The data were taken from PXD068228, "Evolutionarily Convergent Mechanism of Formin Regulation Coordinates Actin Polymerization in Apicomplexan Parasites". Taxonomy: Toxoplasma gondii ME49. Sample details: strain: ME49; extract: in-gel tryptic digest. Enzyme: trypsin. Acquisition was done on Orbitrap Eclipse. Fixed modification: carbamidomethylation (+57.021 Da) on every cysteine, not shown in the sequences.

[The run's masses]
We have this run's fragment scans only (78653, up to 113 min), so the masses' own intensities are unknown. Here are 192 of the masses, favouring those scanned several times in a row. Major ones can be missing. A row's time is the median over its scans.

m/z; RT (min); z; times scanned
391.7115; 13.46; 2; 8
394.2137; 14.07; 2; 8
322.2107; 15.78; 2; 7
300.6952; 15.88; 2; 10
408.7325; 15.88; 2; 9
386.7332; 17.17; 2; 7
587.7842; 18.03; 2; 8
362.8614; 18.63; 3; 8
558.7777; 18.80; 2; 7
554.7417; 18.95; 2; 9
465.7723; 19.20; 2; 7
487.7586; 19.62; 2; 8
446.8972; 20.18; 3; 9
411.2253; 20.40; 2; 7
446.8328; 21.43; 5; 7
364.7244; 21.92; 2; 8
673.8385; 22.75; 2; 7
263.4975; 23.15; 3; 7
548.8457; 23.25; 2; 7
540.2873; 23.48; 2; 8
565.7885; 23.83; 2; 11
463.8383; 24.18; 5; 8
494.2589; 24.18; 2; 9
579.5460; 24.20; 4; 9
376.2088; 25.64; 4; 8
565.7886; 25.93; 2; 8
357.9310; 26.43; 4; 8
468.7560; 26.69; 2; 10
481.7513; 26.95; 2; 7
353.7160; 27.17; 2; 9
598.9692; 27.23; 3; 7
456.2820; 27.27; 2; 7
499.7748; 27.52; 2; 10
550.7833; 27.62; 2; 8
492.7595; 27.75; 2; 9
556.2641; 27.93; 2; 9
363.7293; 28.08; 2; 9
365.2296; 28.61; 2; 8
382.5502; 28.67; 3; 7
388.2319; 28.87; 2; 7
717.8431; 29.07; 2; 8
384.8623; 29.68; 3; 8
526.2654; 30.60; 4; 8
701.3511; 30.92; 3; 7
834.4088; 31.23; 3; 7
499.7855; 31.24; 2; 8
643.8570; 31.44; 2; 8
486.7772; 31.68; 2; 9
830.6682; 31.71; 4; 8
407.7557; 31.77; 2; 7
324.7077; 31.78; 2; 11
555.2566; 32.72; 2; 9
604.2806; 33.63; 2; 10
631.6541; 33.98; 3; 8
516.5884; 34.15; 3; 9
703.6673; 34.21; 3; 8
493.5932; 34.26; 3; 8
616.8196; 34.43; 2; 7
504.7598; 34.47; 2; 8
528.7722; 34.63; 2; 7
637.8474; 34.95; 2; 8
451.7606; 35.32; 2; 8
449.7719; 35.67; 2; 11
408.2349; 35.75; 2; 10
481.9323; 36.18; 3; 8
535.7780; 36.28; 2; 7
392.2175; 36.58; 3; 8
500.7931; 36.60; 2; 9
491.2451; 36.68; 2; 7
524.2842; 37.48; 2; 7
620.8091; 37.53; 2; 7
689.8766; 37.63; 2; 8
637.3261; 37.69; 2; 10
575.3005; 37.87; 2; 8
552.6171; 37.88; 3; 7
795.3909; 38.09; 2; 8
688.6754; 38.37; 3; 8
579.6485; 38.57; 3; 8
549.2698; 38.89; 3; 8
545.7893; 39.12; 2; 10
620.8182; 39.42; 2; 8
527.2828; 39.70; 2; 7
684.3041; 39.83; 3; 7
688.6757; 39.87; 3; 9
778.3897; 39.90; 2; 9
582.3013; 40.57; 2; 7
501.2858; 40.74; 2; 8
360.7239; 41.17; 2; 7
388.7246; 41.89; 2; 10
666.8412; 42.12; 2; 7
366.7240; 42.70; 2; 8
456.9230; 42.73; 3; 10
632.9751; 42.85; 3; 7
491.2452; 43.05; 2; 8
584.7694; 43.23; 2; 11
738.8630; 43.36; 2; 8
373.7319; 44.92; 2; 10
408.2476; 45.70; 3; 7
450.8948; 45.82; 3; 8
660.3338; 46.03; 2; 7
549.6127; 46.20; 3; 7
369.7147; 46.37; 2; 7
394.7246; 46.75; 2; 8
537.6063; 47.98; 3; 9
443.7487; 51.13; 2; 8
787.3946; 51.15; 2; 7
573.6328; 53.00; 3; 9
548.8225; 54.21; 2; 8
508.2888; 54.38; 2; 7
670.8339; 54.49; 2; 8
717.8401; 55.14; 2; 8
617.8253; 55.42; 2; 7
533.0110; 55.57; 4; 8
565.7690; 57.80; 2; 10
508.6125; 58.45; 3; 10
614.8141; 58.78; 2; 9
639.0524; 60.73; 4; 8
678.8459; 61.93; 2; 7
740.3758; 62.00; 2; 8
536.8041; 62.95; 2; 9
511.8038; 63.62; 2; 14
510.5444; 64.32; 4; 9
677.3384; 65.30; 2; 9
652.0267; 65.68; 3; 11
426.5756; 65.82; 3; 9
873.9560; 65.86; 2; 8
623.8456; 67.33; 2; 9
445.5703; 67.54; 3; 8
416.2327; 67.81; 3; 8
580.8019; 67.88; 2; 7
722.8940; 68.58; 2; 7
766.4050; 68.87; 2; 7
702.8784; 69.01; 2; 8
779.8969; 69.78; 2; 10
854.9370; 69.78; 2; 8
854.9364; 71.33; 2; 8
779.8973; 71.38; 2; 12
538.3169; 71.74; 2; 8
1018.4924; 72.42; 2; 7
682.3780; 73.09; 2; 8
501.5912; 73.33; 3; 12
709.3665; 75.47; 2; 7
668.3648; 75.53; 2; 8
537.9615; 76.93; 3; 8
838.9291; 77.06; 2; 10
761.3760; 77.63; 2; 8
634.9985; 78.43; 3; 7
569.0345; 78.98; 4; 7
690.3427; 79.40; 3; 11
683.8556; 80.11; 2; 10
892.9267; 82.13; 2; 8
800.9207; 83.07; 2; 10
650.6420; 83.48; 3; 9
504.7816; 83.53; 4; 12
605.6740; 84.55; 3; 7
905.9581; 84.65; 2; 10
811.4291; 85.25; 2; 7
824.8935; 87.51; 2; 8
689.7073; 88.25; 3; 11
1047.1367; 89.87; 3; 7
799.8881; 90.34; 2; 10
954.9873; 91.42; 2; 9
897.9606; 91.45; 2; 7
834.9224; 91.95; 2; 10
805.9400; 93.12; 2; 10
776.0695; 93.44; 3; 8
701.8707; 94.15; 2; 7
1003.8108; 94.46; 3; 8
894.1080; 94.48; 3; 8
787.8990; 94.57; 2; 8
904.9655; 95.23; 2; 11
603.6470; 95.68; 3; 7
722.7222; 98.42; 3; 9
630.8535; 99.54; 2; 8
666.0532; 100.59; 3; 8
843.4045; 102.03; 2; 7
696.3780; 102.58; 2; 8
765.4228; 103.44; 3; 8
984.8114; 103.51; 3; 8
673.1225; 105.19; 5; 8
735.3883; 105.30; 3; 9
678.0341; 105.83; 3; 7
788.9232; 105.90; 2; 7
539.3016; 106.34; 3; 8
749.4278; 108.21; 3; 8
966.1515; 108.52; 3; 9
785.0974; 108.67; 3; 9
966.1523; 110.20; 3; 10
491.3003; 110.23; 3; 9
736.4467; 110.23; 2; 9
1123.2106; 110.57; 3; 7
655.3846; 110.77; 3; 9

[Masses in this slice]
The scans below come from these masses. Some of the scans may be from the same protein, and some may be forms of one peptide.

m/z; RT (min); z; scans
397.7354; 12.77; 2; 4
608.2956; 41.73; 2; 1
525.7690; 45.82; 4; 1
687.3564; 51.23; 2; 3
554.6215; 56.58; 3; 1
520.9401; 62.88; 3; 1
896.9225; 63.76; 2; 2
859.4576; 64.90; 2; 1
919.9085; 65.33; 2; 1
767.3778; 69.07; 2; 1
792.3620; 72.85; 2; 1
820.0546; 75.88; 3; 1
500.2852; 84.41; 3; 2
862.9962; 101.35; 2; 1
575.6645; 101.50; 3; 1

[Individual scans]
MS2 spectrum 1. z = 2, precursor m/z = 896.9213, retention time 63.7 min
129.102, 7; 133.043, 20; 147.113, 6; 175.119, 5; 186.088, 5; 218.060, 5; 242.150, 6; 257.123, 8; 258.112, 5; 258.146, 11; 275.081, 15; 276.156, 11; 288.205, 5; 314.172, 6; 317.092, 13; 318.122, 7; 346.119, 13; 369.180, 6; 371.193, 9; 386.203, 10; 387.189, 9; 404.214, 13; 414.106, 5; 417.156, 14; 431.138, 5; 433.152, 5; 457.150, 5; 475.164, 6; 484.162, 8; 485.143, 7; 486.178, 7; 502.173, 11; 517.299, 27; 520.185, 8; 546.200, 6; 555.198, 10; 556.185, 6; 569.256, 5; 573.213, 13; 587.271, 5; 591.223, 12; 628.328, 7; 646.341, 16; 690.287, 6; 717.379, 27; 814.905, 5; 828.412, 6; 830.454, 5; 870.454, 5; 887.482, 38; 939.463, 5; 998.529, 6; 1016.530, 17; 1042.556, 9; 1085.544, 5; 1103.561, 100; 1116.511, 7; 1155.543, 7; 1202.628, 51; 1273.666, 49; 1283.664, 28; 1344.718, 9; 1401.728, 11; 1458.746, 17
Sequences that fit:
1. SSCGGAAVSEGLAELQEK, 0.99
From: P-type Cu(+) transporter (PMCAA1, A0A125YSP6)
Peak assignments: y10 at 1103.56; y11 at 1202.63; y12 at 1273.67; y8 at 887.48; y4 at 517.30; y6 at 717.38; imm(C(cam)) at 133.04; y9 at 1016.53; y15 at 1458.75; y5 at 646.34; internal-CGG at 275.08; b7-H2O at 573.21; b3-H2O at 317.09; y3 at 404.21; internal-CGGA at 346.12; b7 at 591.22; y2 at 276.16; y2-H2O at 258.15; b6-H2O at 502.17; y14 at 1401.73; y3-H2O at 386.20; y3-NH3 at 387.19; internal-ELQ at 371.19; internal-GGAA at 257.12; b6 at 520.19; y5-H2O at 628.33; y1-H2O at 129.10; y1 at 147.11; internal-LQ at 242.15; internal-LAE at 314.17; b8 at 690.29; y8-NH3 at 870.45; b5-H2O at 431.14; y10-H2O at 1085.54; internal-GGA at 186.09; internal-CG at 218.06

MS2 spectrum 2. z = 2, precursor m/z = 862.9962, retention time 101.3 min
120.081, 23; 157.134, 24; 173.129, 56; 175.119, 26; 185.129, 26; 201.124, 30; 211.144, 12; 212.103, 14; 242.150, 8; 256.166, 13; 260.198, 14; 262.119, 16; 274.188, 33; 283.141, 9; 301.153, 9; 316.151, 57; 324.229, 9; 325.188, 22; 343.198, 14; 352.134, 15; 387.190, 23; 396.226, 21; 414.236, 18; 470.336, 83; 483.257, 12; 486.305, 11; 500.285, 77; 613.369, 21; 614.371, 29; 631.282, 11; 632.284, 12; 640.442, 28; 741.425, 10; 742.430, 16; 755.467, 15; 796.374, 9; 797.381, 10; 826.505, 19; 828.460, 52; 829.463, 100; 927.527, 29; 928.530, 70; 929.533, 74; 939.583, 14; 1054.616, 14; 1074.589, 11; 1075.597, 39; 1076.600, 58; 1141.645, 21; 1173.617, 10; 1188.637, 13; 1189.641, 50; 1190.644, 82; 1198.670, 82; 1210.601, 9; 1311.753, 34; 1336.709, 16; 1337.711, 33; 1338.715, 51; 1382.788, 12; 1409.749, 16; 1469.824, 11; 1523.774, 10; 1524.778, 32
Sequences that fit:
1. AIASALGSDLADGLPILK, 0.99
From: P-type Cu(+) transporter (PMCAA1, A0A125YSP6)
Peak assignments: y4 at 470.34; y12 at 1198.67; y13 at 1311.75; y6 at 640.44; b2 at 185.13; a2 at 157.13; b4-H2O at 325.19; y11 at 1141.65; b5-H2O at 396.23; y8 at 826.51; b5 at 414.24; y7 at 755.47; y2 at 260.20; y10 at 1054.62; b4 at 343.20; y9 at 939.58; b3 at 256.17; y14 at 1382.79; y15 at 1469.82; internal-LPI at 324.23; internal-ALG at 242.15
Another precursor seems to contribute: SIDAFNFVSQLPEVR (2+), giving y1 at 175.12; b2 at 201.12; y2 at 274.19; b3 at 316.15; b4 at 387.19; y4 at 500.29; y5 at 613.37; y6 at 741.43; y7 at 828.46; y8 at 927.53; y9 at 1074.59; y10 at 1188.64

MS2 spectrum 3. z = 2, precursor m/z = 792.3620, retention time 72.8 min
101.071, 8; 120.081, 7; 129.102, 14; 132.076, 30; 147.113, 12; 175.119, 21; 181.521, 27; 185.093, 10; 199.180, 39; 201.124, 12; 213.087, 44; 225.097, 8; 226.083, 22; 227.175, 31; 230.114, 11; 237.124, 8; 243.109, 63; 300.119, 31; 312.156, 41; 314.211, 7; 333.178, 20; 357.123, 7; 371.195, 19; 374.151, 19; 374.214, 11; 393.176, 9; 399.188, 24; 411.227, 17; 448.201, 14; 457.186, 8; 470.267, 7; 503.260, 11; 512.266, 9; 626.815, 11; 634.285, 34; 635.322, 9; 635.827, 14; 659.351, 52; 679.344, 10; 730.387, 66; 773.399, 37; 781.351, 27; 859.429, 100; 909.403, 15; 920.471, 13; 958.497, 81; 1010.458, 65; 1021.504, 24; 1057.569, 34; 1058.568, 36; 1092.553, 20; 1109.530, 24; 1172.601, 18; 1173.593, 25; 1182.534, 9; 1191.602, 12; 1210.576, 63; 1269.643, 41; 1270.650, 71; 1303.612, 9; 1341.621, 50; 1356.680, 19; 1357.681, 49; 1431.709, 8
Sequences that fit:
1. NQMTVTQFWDGEK, 0.99
From: P-type Cu(+) transporter (PMCAA1, A0A125YSP6)
Peak assignments: y8 at 1010.46; b2 at 243.11; y10 at 1210.58; y11 at 1341.62; y5 at 634.29; y6 at 781.35; y9 at 1109.53; b2-NH3 at 226.08; y3 at 333.18; b3 at 374.15; y7 at 909.40; y1-H2O at 129.10; y4 at 448.20; y1 at 147.11; b2-H2O at 225.10; b4-H2O at 457.19; imm(Q) at 101.07; b3-NH3 at 357.12; imm(F) at 120.08
Another precursor seems to contribute: LLSPDVVEAGVEQAR (2+), giving y1 at 175.12; b2 at 227.18; y3 at 374.21; y4 at 503.26; y6 at 659.35; y7 at 730.39; y8 at 859.43; y9 at 958.50; y10 at 1057.57; y12 at 1269.64; y13 at 1356.68

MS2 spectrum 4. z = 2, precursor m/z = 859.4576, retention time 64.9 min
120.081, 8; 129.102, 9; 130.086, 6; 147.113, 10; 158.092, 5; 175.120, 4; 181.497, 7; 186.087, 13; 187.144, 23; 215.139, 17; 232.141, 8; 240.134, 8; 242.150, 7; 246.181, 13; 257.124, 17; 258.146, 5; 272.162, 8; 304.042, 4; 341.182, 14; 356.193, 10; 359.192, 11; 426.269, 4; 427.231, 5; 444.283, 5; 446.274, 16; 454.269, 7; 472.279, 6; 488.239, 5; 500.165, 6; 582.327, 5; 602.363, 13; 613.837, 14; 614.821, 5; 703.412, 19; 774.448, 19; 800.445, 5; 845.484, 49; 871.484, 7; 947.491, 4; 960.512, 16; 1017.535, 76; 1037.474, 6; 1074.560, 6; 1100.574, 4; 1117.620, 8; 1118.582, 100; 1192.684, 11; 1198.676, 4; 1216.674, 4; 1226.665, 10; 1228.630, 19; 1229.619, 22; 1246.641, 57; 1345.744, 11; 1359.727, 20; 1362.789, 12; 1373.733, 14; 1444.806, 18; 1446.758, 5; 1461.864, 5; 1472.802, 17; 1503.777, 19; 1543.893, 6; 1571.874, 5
Sequences that fit:
1. TLGSLQTGDAATGVTLGR, 0.99
From: P-type Cu(+) transporter (PMCAA1, A0A125YSP6)
Peak assignments: y12 at 1118.58; y11 at 1017.54; y13 at 1246.64; y9 at 845.48; a2 at 187.14; y13-NH3 at 1229.62; y14 at 1359.73; y8 at 774.45; y13-H2O at 1228.63; y16 at 1503.78; y7 at 703.41; b2 at 215.14; y10 at 960.51; y4 at 446.27; b4-H2O at 341.18; y6 at 602.36; b4 at 359.19; b3 at 272.16; y2 at 232.14; internal-LGS-H2O at 240.13; b5-H2O at 454.27; internal-LQ at 242.15; b5 at 472.28; y13-H2O 2+ at 614.82; b6-H2O at 582.33; internal-LGS at 258.15; y1-NH3 at 158.09; y15 at 1446.76; a5 at 444.28; y12-H2O at 1100.57; y1 at 175.12
Another precursor seems to contribute: NAAVAVYRPVNAFVVK (2+), giving y1 at 147.11; b2 at 186.09; y2 at 246.18; b3 at 257.12; b4 at 356.19; b5 at 427.23; y10 at 1192.68; b12 at 1226.67; y12 at 1362.79; b13 at 1373.73; y13 at 1461.86; b14 at 1472.80; b15 at 1571.87

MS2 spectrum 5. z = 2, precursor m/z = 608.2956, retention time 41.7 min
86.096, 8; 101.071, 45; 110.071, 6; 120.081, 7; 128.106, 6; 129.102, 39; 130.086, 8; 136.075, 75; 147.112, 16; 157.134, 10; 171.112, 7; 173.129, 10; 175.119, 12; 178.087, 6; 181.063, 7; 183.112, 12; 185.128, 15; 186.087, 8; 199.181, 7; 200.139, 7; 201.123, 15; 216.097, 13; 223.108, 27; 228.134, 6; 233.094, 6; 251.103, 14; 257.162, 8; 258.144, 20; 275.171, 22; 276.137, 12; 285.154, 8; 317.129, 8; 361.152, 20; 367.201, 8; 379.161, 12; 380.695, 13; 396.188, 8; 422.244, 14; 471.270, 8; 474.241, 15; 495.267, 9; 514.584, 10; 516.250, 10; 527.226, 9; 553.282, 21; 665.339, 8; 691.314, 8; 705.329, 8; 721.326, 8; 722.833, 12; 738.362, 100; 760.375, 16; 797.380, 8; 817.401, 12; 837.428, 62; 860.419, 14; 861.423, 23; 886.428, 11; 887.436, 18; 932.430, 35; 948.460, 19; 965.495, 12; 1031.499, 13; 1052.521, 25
Sequences that fit:
1. YSQVGQMFQK, 0.99
From: P-type Cu(+) transporter (PMCAA1, A0A125YSP6)
Peak assignments: y6 at 738.36; imm(Y) at 136.08; y7 at 837.43; imm(Q) at 101.07; y1-H2O at 129.10; a2 at 223.11; y9 at 1052.52; y2 at 275.17; y4 at 553.28; b3-H2O at 361.15; y2-NH3 at 258.14; y8-NH3 at 948.46; y1 at 147.11; y3 at 422.24; b2 at 251.10; internal-SQ at 216.10; y8 at 965.50; b3 at 379.16; internal-FQ at 276.14; y1-NH3 at 130.09; y6-NH3 at 721.33; y2-H2O at 257.16; internal-QVG at 285.15; internal-GQ at 186.09; internal-GQM at 317.13; imm(F) at 120.08; internal-QV-CO at 200.14; b2-H2O at 233.09; internal-QV at 228.13

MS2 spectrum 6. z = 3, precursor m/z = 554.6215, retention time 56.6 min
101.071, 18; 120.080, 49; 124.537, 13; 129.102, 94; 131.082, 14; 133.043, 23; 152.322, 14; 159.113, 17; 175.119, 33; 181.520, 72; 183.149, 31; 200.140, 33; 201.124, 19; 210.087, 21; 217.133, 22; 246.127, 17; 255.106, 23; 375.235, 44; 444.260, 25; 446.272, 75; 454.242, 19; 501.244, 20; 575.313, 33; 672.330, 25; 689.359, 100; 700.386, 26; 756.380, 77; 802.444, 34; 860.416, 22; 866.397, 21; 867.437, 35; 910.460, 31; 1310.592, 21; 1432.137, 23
Sequences that fit:
1. KAPFQQCLNEALSR, 0.99
From: P-type Cu(+) transporter (PMCAA1, A0A125YSP6)
Peak assignments: y6 at 689.36; y4 at 446.27; imm(F) at 120.08; y3 at 375.24; y7 at 802.44; y5 at 575.31; b2 at 200.14; y1 at 175.12; b6 at 700.39; b4 at 444.26; y6-NH3 at 672.33; imm(C(cam)) at 133.04; b7 at 860.42; internal-PFQQ at 501.24; internal-LS at 201.12; imm(Q) at 101.07

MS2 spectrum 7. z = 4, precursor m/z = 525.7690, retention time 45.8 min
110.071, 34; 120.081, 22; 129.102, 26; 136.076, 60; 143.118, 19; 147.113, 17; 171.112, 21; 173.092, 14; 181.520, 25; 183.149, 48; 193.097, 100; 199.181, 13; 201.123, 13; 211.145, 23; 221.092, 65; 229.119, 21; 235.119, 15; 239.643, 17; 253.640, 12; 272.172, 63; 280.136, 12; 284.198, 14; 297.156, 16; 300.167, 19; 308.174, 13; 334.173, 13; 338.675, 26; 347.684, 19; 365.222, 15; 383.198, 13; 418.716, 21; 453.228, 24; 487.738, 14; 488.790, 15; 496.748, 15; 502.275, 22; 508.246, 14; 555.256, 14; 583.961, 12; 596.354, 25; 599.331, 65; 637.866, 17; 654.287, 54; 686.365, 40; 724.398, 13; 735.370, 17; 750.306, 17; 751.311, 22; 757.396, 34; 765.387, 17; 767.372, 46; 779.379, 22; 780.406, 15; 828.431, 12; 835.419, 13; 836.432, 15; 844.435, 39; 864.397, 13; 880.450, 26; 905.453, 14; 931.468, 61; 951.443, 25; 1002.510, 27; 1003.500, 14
Sequences that fit:
1. GYIPLSAHSTAASSASPHFAK, 0.99
From: P-type Cu(+) transporter (PMCAA1, A0A125YSP6)
Peak assignments: a2 at 193.10; y5 at 599.33; b2 at 221.09; y9 at 931.47; imm(Y) at 136.08; internal-IP-CO at 183.15; y6 at 686.37; y8 at 844.44; y7 at 757.40; imm(H) at 110.07; y10 at 1002.51; y1-H2O at 129.10; internal-PHFA at 453.23; internal-IP at 211.15; imm(F) at 120.08; y4 at 502.28; y5 2+ at 300.17; y15 2+ at 735.37; y1 at 147.11; y3 at 365.22; internal-PH at 235.12; internal-TA at 173.09; y2-NH3 at 201.12; b3 at 334.17; y17 2+ at 835.42

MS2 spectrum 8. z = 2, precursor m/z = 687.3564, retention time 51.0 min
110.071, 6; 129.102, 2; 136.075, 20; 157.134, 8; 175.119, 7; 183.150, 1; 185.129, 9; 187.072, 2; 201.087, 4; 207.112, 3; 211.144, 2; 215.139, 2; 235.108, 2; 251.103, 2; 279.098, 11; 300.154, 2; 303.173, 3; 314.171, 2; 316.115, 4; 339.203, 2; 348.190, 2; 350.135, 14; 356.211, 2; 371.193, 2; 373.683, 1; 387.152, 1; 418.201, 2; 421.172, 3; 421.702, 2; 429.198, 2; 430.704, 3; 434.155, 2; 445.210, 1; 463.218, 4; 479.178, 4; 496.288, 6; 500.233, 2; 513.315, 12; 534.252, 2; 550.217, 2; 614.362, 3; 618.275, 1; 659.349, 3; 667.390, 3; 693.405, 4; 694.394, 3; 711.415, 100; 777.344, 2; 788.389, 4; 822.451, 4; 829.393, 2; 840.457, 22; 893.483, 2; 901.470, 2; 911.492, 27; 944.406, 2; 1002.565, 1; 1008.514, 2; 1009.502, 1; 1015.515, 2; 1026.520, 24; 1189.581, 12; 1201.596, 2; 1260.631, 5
Sequences that fit:
1. LAYDAEPTPLQR, 0.99
From: P-type Cu(+) transporter (PMCAA1, A0A125YSP6)
Peak assignments: y6 at 711.42; y8 at 911.49; y9 at 1026.52; y7 at 840.46; imm(Y) at 136.08; internal-AYD at 350.14; y4 at 513.32; y10 at 1189.58; internal-YD at 279.10; b2 at 185.13; a2 at 157.13; y1 at 175.12; y4-NH3 at 496.29; y11 at 1260.63; internal-DAE at 316.12; b4 at 463.22; internal-AE at 201.09; y7-H2O at 822.45; internal-YDAE at 479.18; y6-H2O at 693.41; y6-NH3 at 694.39; internal-AYDA at 421.17; y5 at 614.36; internal-AY-CO at 207.11; internal-YD-CO at 251.10; internal-AY at 235.11; internal-PLQ at 339.20; y6 2+ at 356.21; y8-H2O at 893.48; b5 at 534.25; y9-H2O at 1008.51; internal-DA at 187.07; b3 at 348.19; internal-PL at 211.14; internal-PL-CO at 183.15; b4-H2O at 445.21; y9-NH3 at 1009.50

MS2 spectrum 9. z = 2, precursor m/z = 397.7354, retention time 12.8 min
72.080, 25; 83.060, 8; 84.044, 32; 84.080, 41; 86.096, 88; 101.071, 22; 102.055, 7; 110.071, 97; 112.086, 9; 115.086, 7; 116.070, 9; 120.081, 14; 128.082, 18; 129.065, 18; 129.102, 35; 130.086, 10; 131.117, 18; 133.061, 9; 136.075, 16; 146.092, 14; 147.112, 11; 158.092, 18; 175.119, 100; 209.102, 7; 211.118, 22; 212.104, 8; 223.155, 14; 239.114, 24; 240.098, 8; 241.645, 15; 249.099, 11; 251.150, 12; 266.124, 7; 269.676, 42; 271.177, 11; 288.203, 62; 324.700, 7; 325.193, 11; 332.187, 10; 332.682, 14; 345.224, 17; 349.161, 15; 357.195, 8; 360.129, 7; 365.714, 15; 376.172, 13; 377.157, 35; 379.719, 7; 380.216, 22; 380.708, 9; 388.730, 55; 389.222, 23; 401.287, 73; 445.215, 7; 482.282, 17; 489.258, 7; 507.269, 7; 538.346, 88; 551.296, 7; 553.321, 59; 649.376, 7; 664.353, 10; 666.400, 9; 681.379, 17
Sequences that fit:
1. AGQLHLR, 0.60
2. AGQHLLR, 0.10
From: Transmembrane protein (TGME49_233610, A0A125YK86), if the peptide is right
Peak assignments (first sequence): y1 at 175.12; imm(H) at 110.07; y4 at 538.35; imm(L/I) at 86.10; y2 at 288.20; prec-H2O 2+ at 388.73; y4 2+ at 269.68; imm(Q-NH3) at 84.04; b3-H2O at 239.11; prec-NH3 2+ at 389.22; a2 at 101.07; b2 at 129.07; y1-NH3 at 158.09; internal-LH-CO at 223.16; internal-LH at 251.15; y2-NH3 at 271.18; y5-NH3 2+ at 325.19; imm(R-NH3) at 112.09; y5 at 666.40; b3-NH3 at 240.10; b5 at 507.27; y5-NH3 at 649.38; b5-H2O at 489.26

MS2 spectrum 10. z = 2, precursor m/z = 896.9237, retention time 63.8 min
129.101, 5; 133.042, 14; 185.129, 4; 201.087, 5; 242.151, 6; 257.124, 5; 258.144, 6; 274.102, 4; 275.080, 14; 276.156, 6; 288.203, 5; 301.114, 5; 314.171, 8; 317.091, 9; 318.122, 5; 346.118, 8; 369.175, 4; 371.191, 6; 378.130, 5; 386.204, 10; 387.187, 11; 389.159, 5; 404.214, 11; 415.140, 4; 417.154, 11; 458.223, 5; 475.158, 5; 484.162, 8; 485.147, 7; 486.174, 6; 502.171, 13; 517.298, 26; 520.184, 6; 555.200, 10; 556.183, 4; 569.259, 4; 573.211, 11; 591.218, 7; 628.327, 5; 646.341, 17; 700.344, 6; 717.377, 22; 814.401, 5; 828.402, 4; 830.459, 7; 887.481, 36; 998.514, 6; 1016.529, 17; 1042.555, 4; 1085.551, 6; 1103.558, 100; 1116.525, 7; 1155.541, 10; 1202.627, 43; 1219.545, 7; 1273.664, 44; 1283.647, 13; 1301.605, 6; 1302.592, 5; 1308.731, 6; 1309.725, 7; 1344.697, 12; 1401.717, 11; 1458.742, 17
The same precursor as scan 1 and at about the same time. The peaks in common include that scan's y6, y8, y9, y10, y11, y12, y14 and y15.
Sequences that fit:
1. SSCGGAAVSEGLAELQEK, 0.99
From: P-type Cu(+) transporter (PMCAA1, A0A125YSP6)
Peak assignments: y10 at 1103.56; y12 at 1273.66; y11 at 1202.63; y8 at 887.48; y4 at 517.30; y6 at 717.38; y15 at 1458.74; y5 at 646.34; y9 at 1016.53; imm(C(cam)) at 133.04; internal-CGG at 275.08; b6-H2O at 502.17; y13 at 1344.70; y3 at 404.21; b7-H2O at 573.21; y3-NH3 at 387.19; y14 at 1401.72; y3-H2O at 386.20; b3-H2O at 317.09; internal-CGGA at 346.12; internal-LAE at 314.17; b7 at 591.22; y7 at 830.46; internal-ELQ at 371.19; y2 at 276.16; internal-LQ at 242.15; y2-H2O at 258.14; y10-H2O at 1085.55; y9-H2O at 998.51; b6 at 520.18; y5-H2O at 628.33; internal-AE at 201.09; internal-GGAA at 257.12; y1-H2O at 129.10; internal-LA at 185.13; internal-SEG at 274.10

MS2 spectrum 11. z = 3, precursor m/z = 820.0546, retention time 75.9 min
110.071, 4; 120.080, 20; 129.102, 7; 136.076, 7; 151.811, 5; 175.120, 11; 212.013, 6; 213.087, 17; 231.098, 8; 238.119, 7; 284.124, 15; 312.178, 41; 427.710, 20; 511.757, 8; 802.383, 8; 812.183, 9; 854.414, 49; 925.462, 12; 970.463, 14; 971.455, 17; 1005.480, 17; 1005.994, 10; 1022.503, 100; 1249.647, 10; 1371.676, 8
Sequences that fit:
1. ETAFSSALDSAENLPAPGSSVDHR, 0.90
From: P-type Cu(+) transporter (PMCAA1, A0A125YSP6)
Peak assignments: y10 at 1022.50; y8 at 854.41; y2 at 312.18; imm(F) at 120.08; y8 2+ at 427.71; b2-H2O at 213.09; y20 2+ at 1005.48; b3-H2O at 284.12; y9 at 925.46; y1 at 175.12; y10 2+ at 511.76; b2 at 231.10; imm(H) at 110.07

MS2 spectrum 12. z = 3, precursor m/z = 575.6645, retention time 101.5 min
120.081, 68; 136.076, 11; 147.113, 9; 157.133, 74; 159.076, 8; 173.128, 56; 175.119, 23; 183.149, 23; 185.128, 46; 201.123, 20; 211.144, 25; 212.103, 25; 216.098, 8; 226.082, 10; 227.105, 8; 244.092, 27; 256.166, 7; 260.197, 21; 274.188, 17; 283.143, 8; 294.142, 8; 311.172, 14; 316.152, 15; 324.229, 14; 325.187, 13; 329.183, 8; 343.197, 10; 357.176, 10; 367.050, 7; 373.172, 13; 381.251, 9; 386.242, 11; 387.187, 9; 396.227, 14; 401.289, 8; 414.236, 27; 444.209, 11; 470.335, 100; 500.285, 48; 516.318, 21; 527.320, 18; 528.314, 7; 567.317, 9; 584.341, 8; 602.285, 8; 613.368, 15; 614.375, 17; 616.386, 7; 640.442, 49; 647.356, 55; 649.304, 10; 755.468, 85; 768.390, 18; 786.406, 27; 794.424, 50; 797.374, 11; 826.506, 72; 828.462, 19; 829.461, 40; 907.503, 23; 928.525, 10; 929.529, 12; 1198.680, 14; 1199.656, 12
Same neutral mass as scan 2, in a different charge state and at about the same time. Recurring here: that scan's b4, b5, y2, y4, y6, y7, y8 and y12.
Sequences that fit:
1. AIASALGSDLADGLPILK, 0.99
From: P-type Cu(+) transporter (PMCAA1, A0A125YSP6)
Peak assignments: y4 at 470.34; y7 at 755.47; a2 at 157.13; y8 at 826.51; y6 at 640.44; b2 at 185.13; b9 at 786.41; internal-ADG at 244.09; b5 at 414.24; internal-LP at 211.14; internal-LP-CO at 183.15; y2 at 260.20; b9-H2O at 768.39; b6 at 527.32; b5-H2O at 396.23; internal-LPI at 324.23; y12 at 1198.68; internal-LGSD at 373.17; b4-H2O at 325.19; a5 at 386.24; b4 at 343.20; internal-LADG at 357.18; internal-GLPI at 381.25; y1 at 147.11; internal-SALG at 329.18; internal-AS at 159.08; b7 at 584.34; b3 at 256.17
Another precursor seems to contribute: SIDAFNFVSQLPEVR (3+), giving y1 at 175.12; b2 at 201.12; y2 at 274.19; b3 at 316.15; b4 at 387.19; y4 at 500.29; y5 at 613.37; y7 at 828.46

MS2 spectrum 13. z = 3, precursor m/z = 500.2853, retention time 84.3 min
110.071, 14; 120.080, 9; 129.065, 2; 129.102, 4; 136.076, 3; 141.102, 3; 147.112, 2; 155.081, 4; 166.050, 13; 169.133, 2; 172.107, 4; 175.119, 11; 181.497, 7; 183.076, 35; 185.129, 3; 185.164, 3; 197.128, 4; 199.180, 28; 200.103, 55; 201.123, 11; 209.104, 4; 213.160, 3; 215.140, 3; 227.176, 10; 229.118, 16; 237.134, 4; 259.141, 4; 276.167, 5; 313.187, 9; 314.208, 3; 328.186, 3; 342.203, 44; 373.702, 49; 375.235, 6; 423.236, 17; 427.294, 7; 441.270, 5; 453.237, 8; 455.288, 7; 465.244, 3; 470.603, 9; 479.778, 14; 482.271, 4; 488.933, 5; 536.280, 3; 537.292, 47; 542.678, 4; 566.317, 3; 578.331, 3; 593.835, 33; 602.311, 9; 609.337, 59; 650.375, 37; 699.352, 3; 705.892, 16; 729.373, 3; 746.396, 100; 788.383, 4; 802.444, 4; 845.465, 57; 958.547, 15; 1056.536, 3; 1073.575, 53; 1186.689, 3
Sequences that fit:
1. AQLIDIVHAYVTR, 0.99
From: P-type Cu(+) transporter (PMCAA1, A0A125YSP6)
Peak assignments: y6 at 746.40; y5 at 609.34; y7 at 845.47; b2 at 200.10; y9 at 1073.58; y6 2+ at 373.70; y9 2+ at 537.29; internal-LID at 342.20; y11 2+ at 650.38; b2-NH3 at 183.08; y10 2+ at 593.84; internal-LI-CO at 199.18; y7 2+ at 423.24; internal-ID at 229.12; y12-NH3 2+ at 705.89; y8 at 958.55; y8 2+ at 479.78; imm(H) at 110.07; y1 at 175.12; internal-VT at 201.12; internal-LI at 227.18; b3 at 313.19; internal-LIDI at 455.29; y3 at 375.24; y2 at 276.17; internal-IDIV at 441.27; internal-HA at 209.10; internal-VH at 237.13; a2 at 172.11; y2-NH3 at 259.14; internal-IV-CO at 185.16; imm(Y) at 136.08; y6-NH3 at 729.37; internal-IV at 213.16; internal-DIVH at 465.24; internal-DIV at 328.19

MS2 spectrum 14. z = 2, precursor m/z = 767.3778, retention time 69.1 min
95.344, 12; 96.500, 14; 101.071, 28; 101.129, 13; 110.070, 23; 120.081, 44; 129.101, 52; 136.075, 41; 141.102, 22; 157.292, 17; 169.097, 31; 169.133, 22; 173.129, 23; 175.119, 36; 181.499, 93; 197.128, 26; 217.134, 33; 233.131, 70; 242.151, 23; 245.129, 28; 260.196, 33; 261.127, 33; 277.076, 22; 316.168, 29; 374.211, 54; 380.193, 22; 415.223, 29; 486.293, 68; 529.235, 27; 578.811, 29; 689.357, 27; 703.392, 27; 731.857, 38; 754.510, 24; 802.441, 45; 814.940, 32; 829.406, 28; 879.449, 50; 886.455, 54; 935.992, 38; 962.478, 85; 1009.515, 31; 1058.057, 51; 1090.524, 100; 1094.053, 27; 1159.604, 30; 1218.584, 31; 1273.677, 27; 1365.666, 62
Relative to scan 6, this peptide measures about 128.10 Da lighter. Shared peaks include that scan's y1, y6 and y7.
Sequences that fit:
1. APFQQCLNEALSR, 0.99
From: P-type Cu(+) transporter (PMCAA1, A0A125YSP6)
Peak assignments: y9 at 1090.52; y8 at 962.48; y11 at 1365.67; y7 at 802.44; imm(F) at 120.08; y12 2+ at 731.86; y1 at 175.12; b2 at 169.10; y10 at 1218.58; b3 at 316.17; y2-NH3 at 245.13; imm(Q) at 101.07; y6 at 689.36; a2 at 141.10

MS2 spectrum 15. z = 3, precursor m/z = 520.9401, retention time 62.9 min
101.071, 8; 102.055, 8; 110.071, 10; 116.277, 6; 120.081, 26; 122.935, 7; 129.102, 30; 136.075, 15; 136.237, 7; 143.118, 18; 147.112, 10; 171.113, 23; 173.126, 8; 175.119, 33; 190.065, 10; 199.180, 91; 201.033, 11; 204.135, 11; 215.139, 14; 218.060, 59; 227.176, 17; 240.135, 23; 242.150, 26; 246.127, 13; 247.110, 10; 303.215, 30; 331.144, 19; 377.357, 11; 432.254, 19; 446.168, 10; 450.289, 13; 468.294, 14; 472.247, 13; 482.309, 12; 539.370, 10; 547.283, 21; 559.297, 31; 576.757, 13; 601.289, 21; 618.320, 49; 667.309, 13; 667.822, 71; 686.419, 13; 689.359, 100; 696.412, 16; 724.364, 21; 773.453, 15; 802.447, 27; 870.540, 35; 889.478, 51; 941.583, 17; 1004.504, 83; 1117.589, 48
Sequences that fit:
1. LLGCLDSLAADEKR, 0.99
From: P-type Cu(+) transporter (PMCAA1, A0A125YSP6)
Peak assignments: y6 at 689.36; a2 at 199.18; y9 at 1004.50; y12 2+ at 667.82; internal-GC at 218.06; y8 at 889.48; y5 at 618.32; y10 at 1117.59; y1 at 175.12; y10 2+ at 559.30; y2 at 303.22; y7 at 802.45; internal-LG at 171.11; y5-NH3 at 601.29; y13 2+ at 724.36; y4 at 547.28; y3 at 432.25; internal-LGC at 331.14; internal-LG-CO at 143.12; b2 at 227.18; internal-GC-CO at 190.07; imm(E) at 102.06

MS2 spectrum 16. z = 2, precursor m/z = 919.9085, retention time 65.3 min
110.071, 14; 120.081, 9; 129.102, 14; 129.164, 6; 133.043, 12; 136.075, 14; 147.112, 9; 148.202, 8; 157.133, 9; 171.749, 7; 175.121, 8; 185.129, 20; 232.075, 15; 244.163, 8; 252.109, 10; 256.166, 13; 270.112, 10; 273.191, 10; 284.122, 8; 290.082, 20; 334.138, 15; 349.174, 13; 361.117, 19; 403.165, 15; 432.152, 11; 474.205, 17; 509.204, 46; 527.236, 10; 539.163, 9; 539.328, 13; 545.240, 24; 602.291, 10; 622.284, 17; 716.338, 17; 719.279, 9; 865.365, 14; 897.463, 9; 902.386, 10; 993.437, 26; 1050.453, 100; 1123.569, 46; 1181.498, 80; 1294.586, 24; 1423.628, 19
Sequences that fit:
1. LAACEIMGGANEICSDK, 0.99
From: P-type Cu(+) transporter (PMCAA1, A0A125YSP6)
Peak assignments: y10 at 1050.45; y11 at 1181.50; y4 at 509.20; y9 at 993.44; b5 at 545.24; y12 at 1294.59; internal-CE at 290.08; b2 at 185.13; y13 at 1423.63; internal-ACE at 361.12; internal-ACEI at 474.21; y5 at 622.28; internal-CEI at 403.17; internal-AC at 232.08; y7 at 865.37; y1-H2O at 129.10; y3 at 349.17; b3 at 256.17; imm(C(cam)) at 133.04; b5-H2O at 527.24; a2 at 157.13; y1 at 147.11

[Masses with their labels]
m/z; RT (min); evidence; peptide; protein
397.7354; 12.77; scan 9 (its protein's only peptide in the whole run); AGQLHLR (uncertain); Transmembrane protein (A0A125YK86), if the peptide is right (rests on one peptide)
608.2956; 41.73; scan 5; YSQVGQMFQK; PMCAA1
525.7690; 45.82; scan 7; GYIPLSAHSTAASSASPHFAK; PMCAA1
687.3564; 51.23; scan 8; LAYDAEPTPLQR; PMCAA1
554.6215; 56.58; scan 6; KAPFQQCLNEALSR; PMCAA1
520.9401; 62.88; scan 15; LLGCLDSLAADEKR; PMCAA1
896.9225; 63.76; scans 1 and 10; SSCGGAAVSEGLAELQEK; PMCAA1
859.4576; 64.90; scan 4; TLGSLQTGDAATGVTLGR; PMCAA1
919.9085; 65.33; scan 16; LAACEIMGGANEICSDK; PMCAA1
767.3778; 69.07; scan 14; APFQQCLNEALSR; PMCAA1
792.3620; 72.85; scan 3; NQMTVTQFWDGEK; PMCAA1
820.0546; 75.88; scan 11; ETAFSSALDSAENLPAPGSSVDHR; PMCAA1
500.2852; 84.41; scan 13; AQLIDIVHAYVTR; PMCAA1
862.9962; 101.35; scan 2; AIASALGSDLADGLPILK; PMCAA1
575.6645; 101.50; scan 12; AIASALGSDLADGLPILK; PMCAA1

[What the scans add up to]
- Scans 1, 2, 3, 4, 5, 6, 7, 8, 10, 11, 12, 13, 14, 15 and 16: 13 peptides of P-type Cu(+) transporter (PMCAA1, A0A125YSP6). These scans cover residues 321-334, 394-406, 423-440, 471-488, 696-733, 808-829, 923-939, 946-958 and 1000-1038 of its 1822 residues.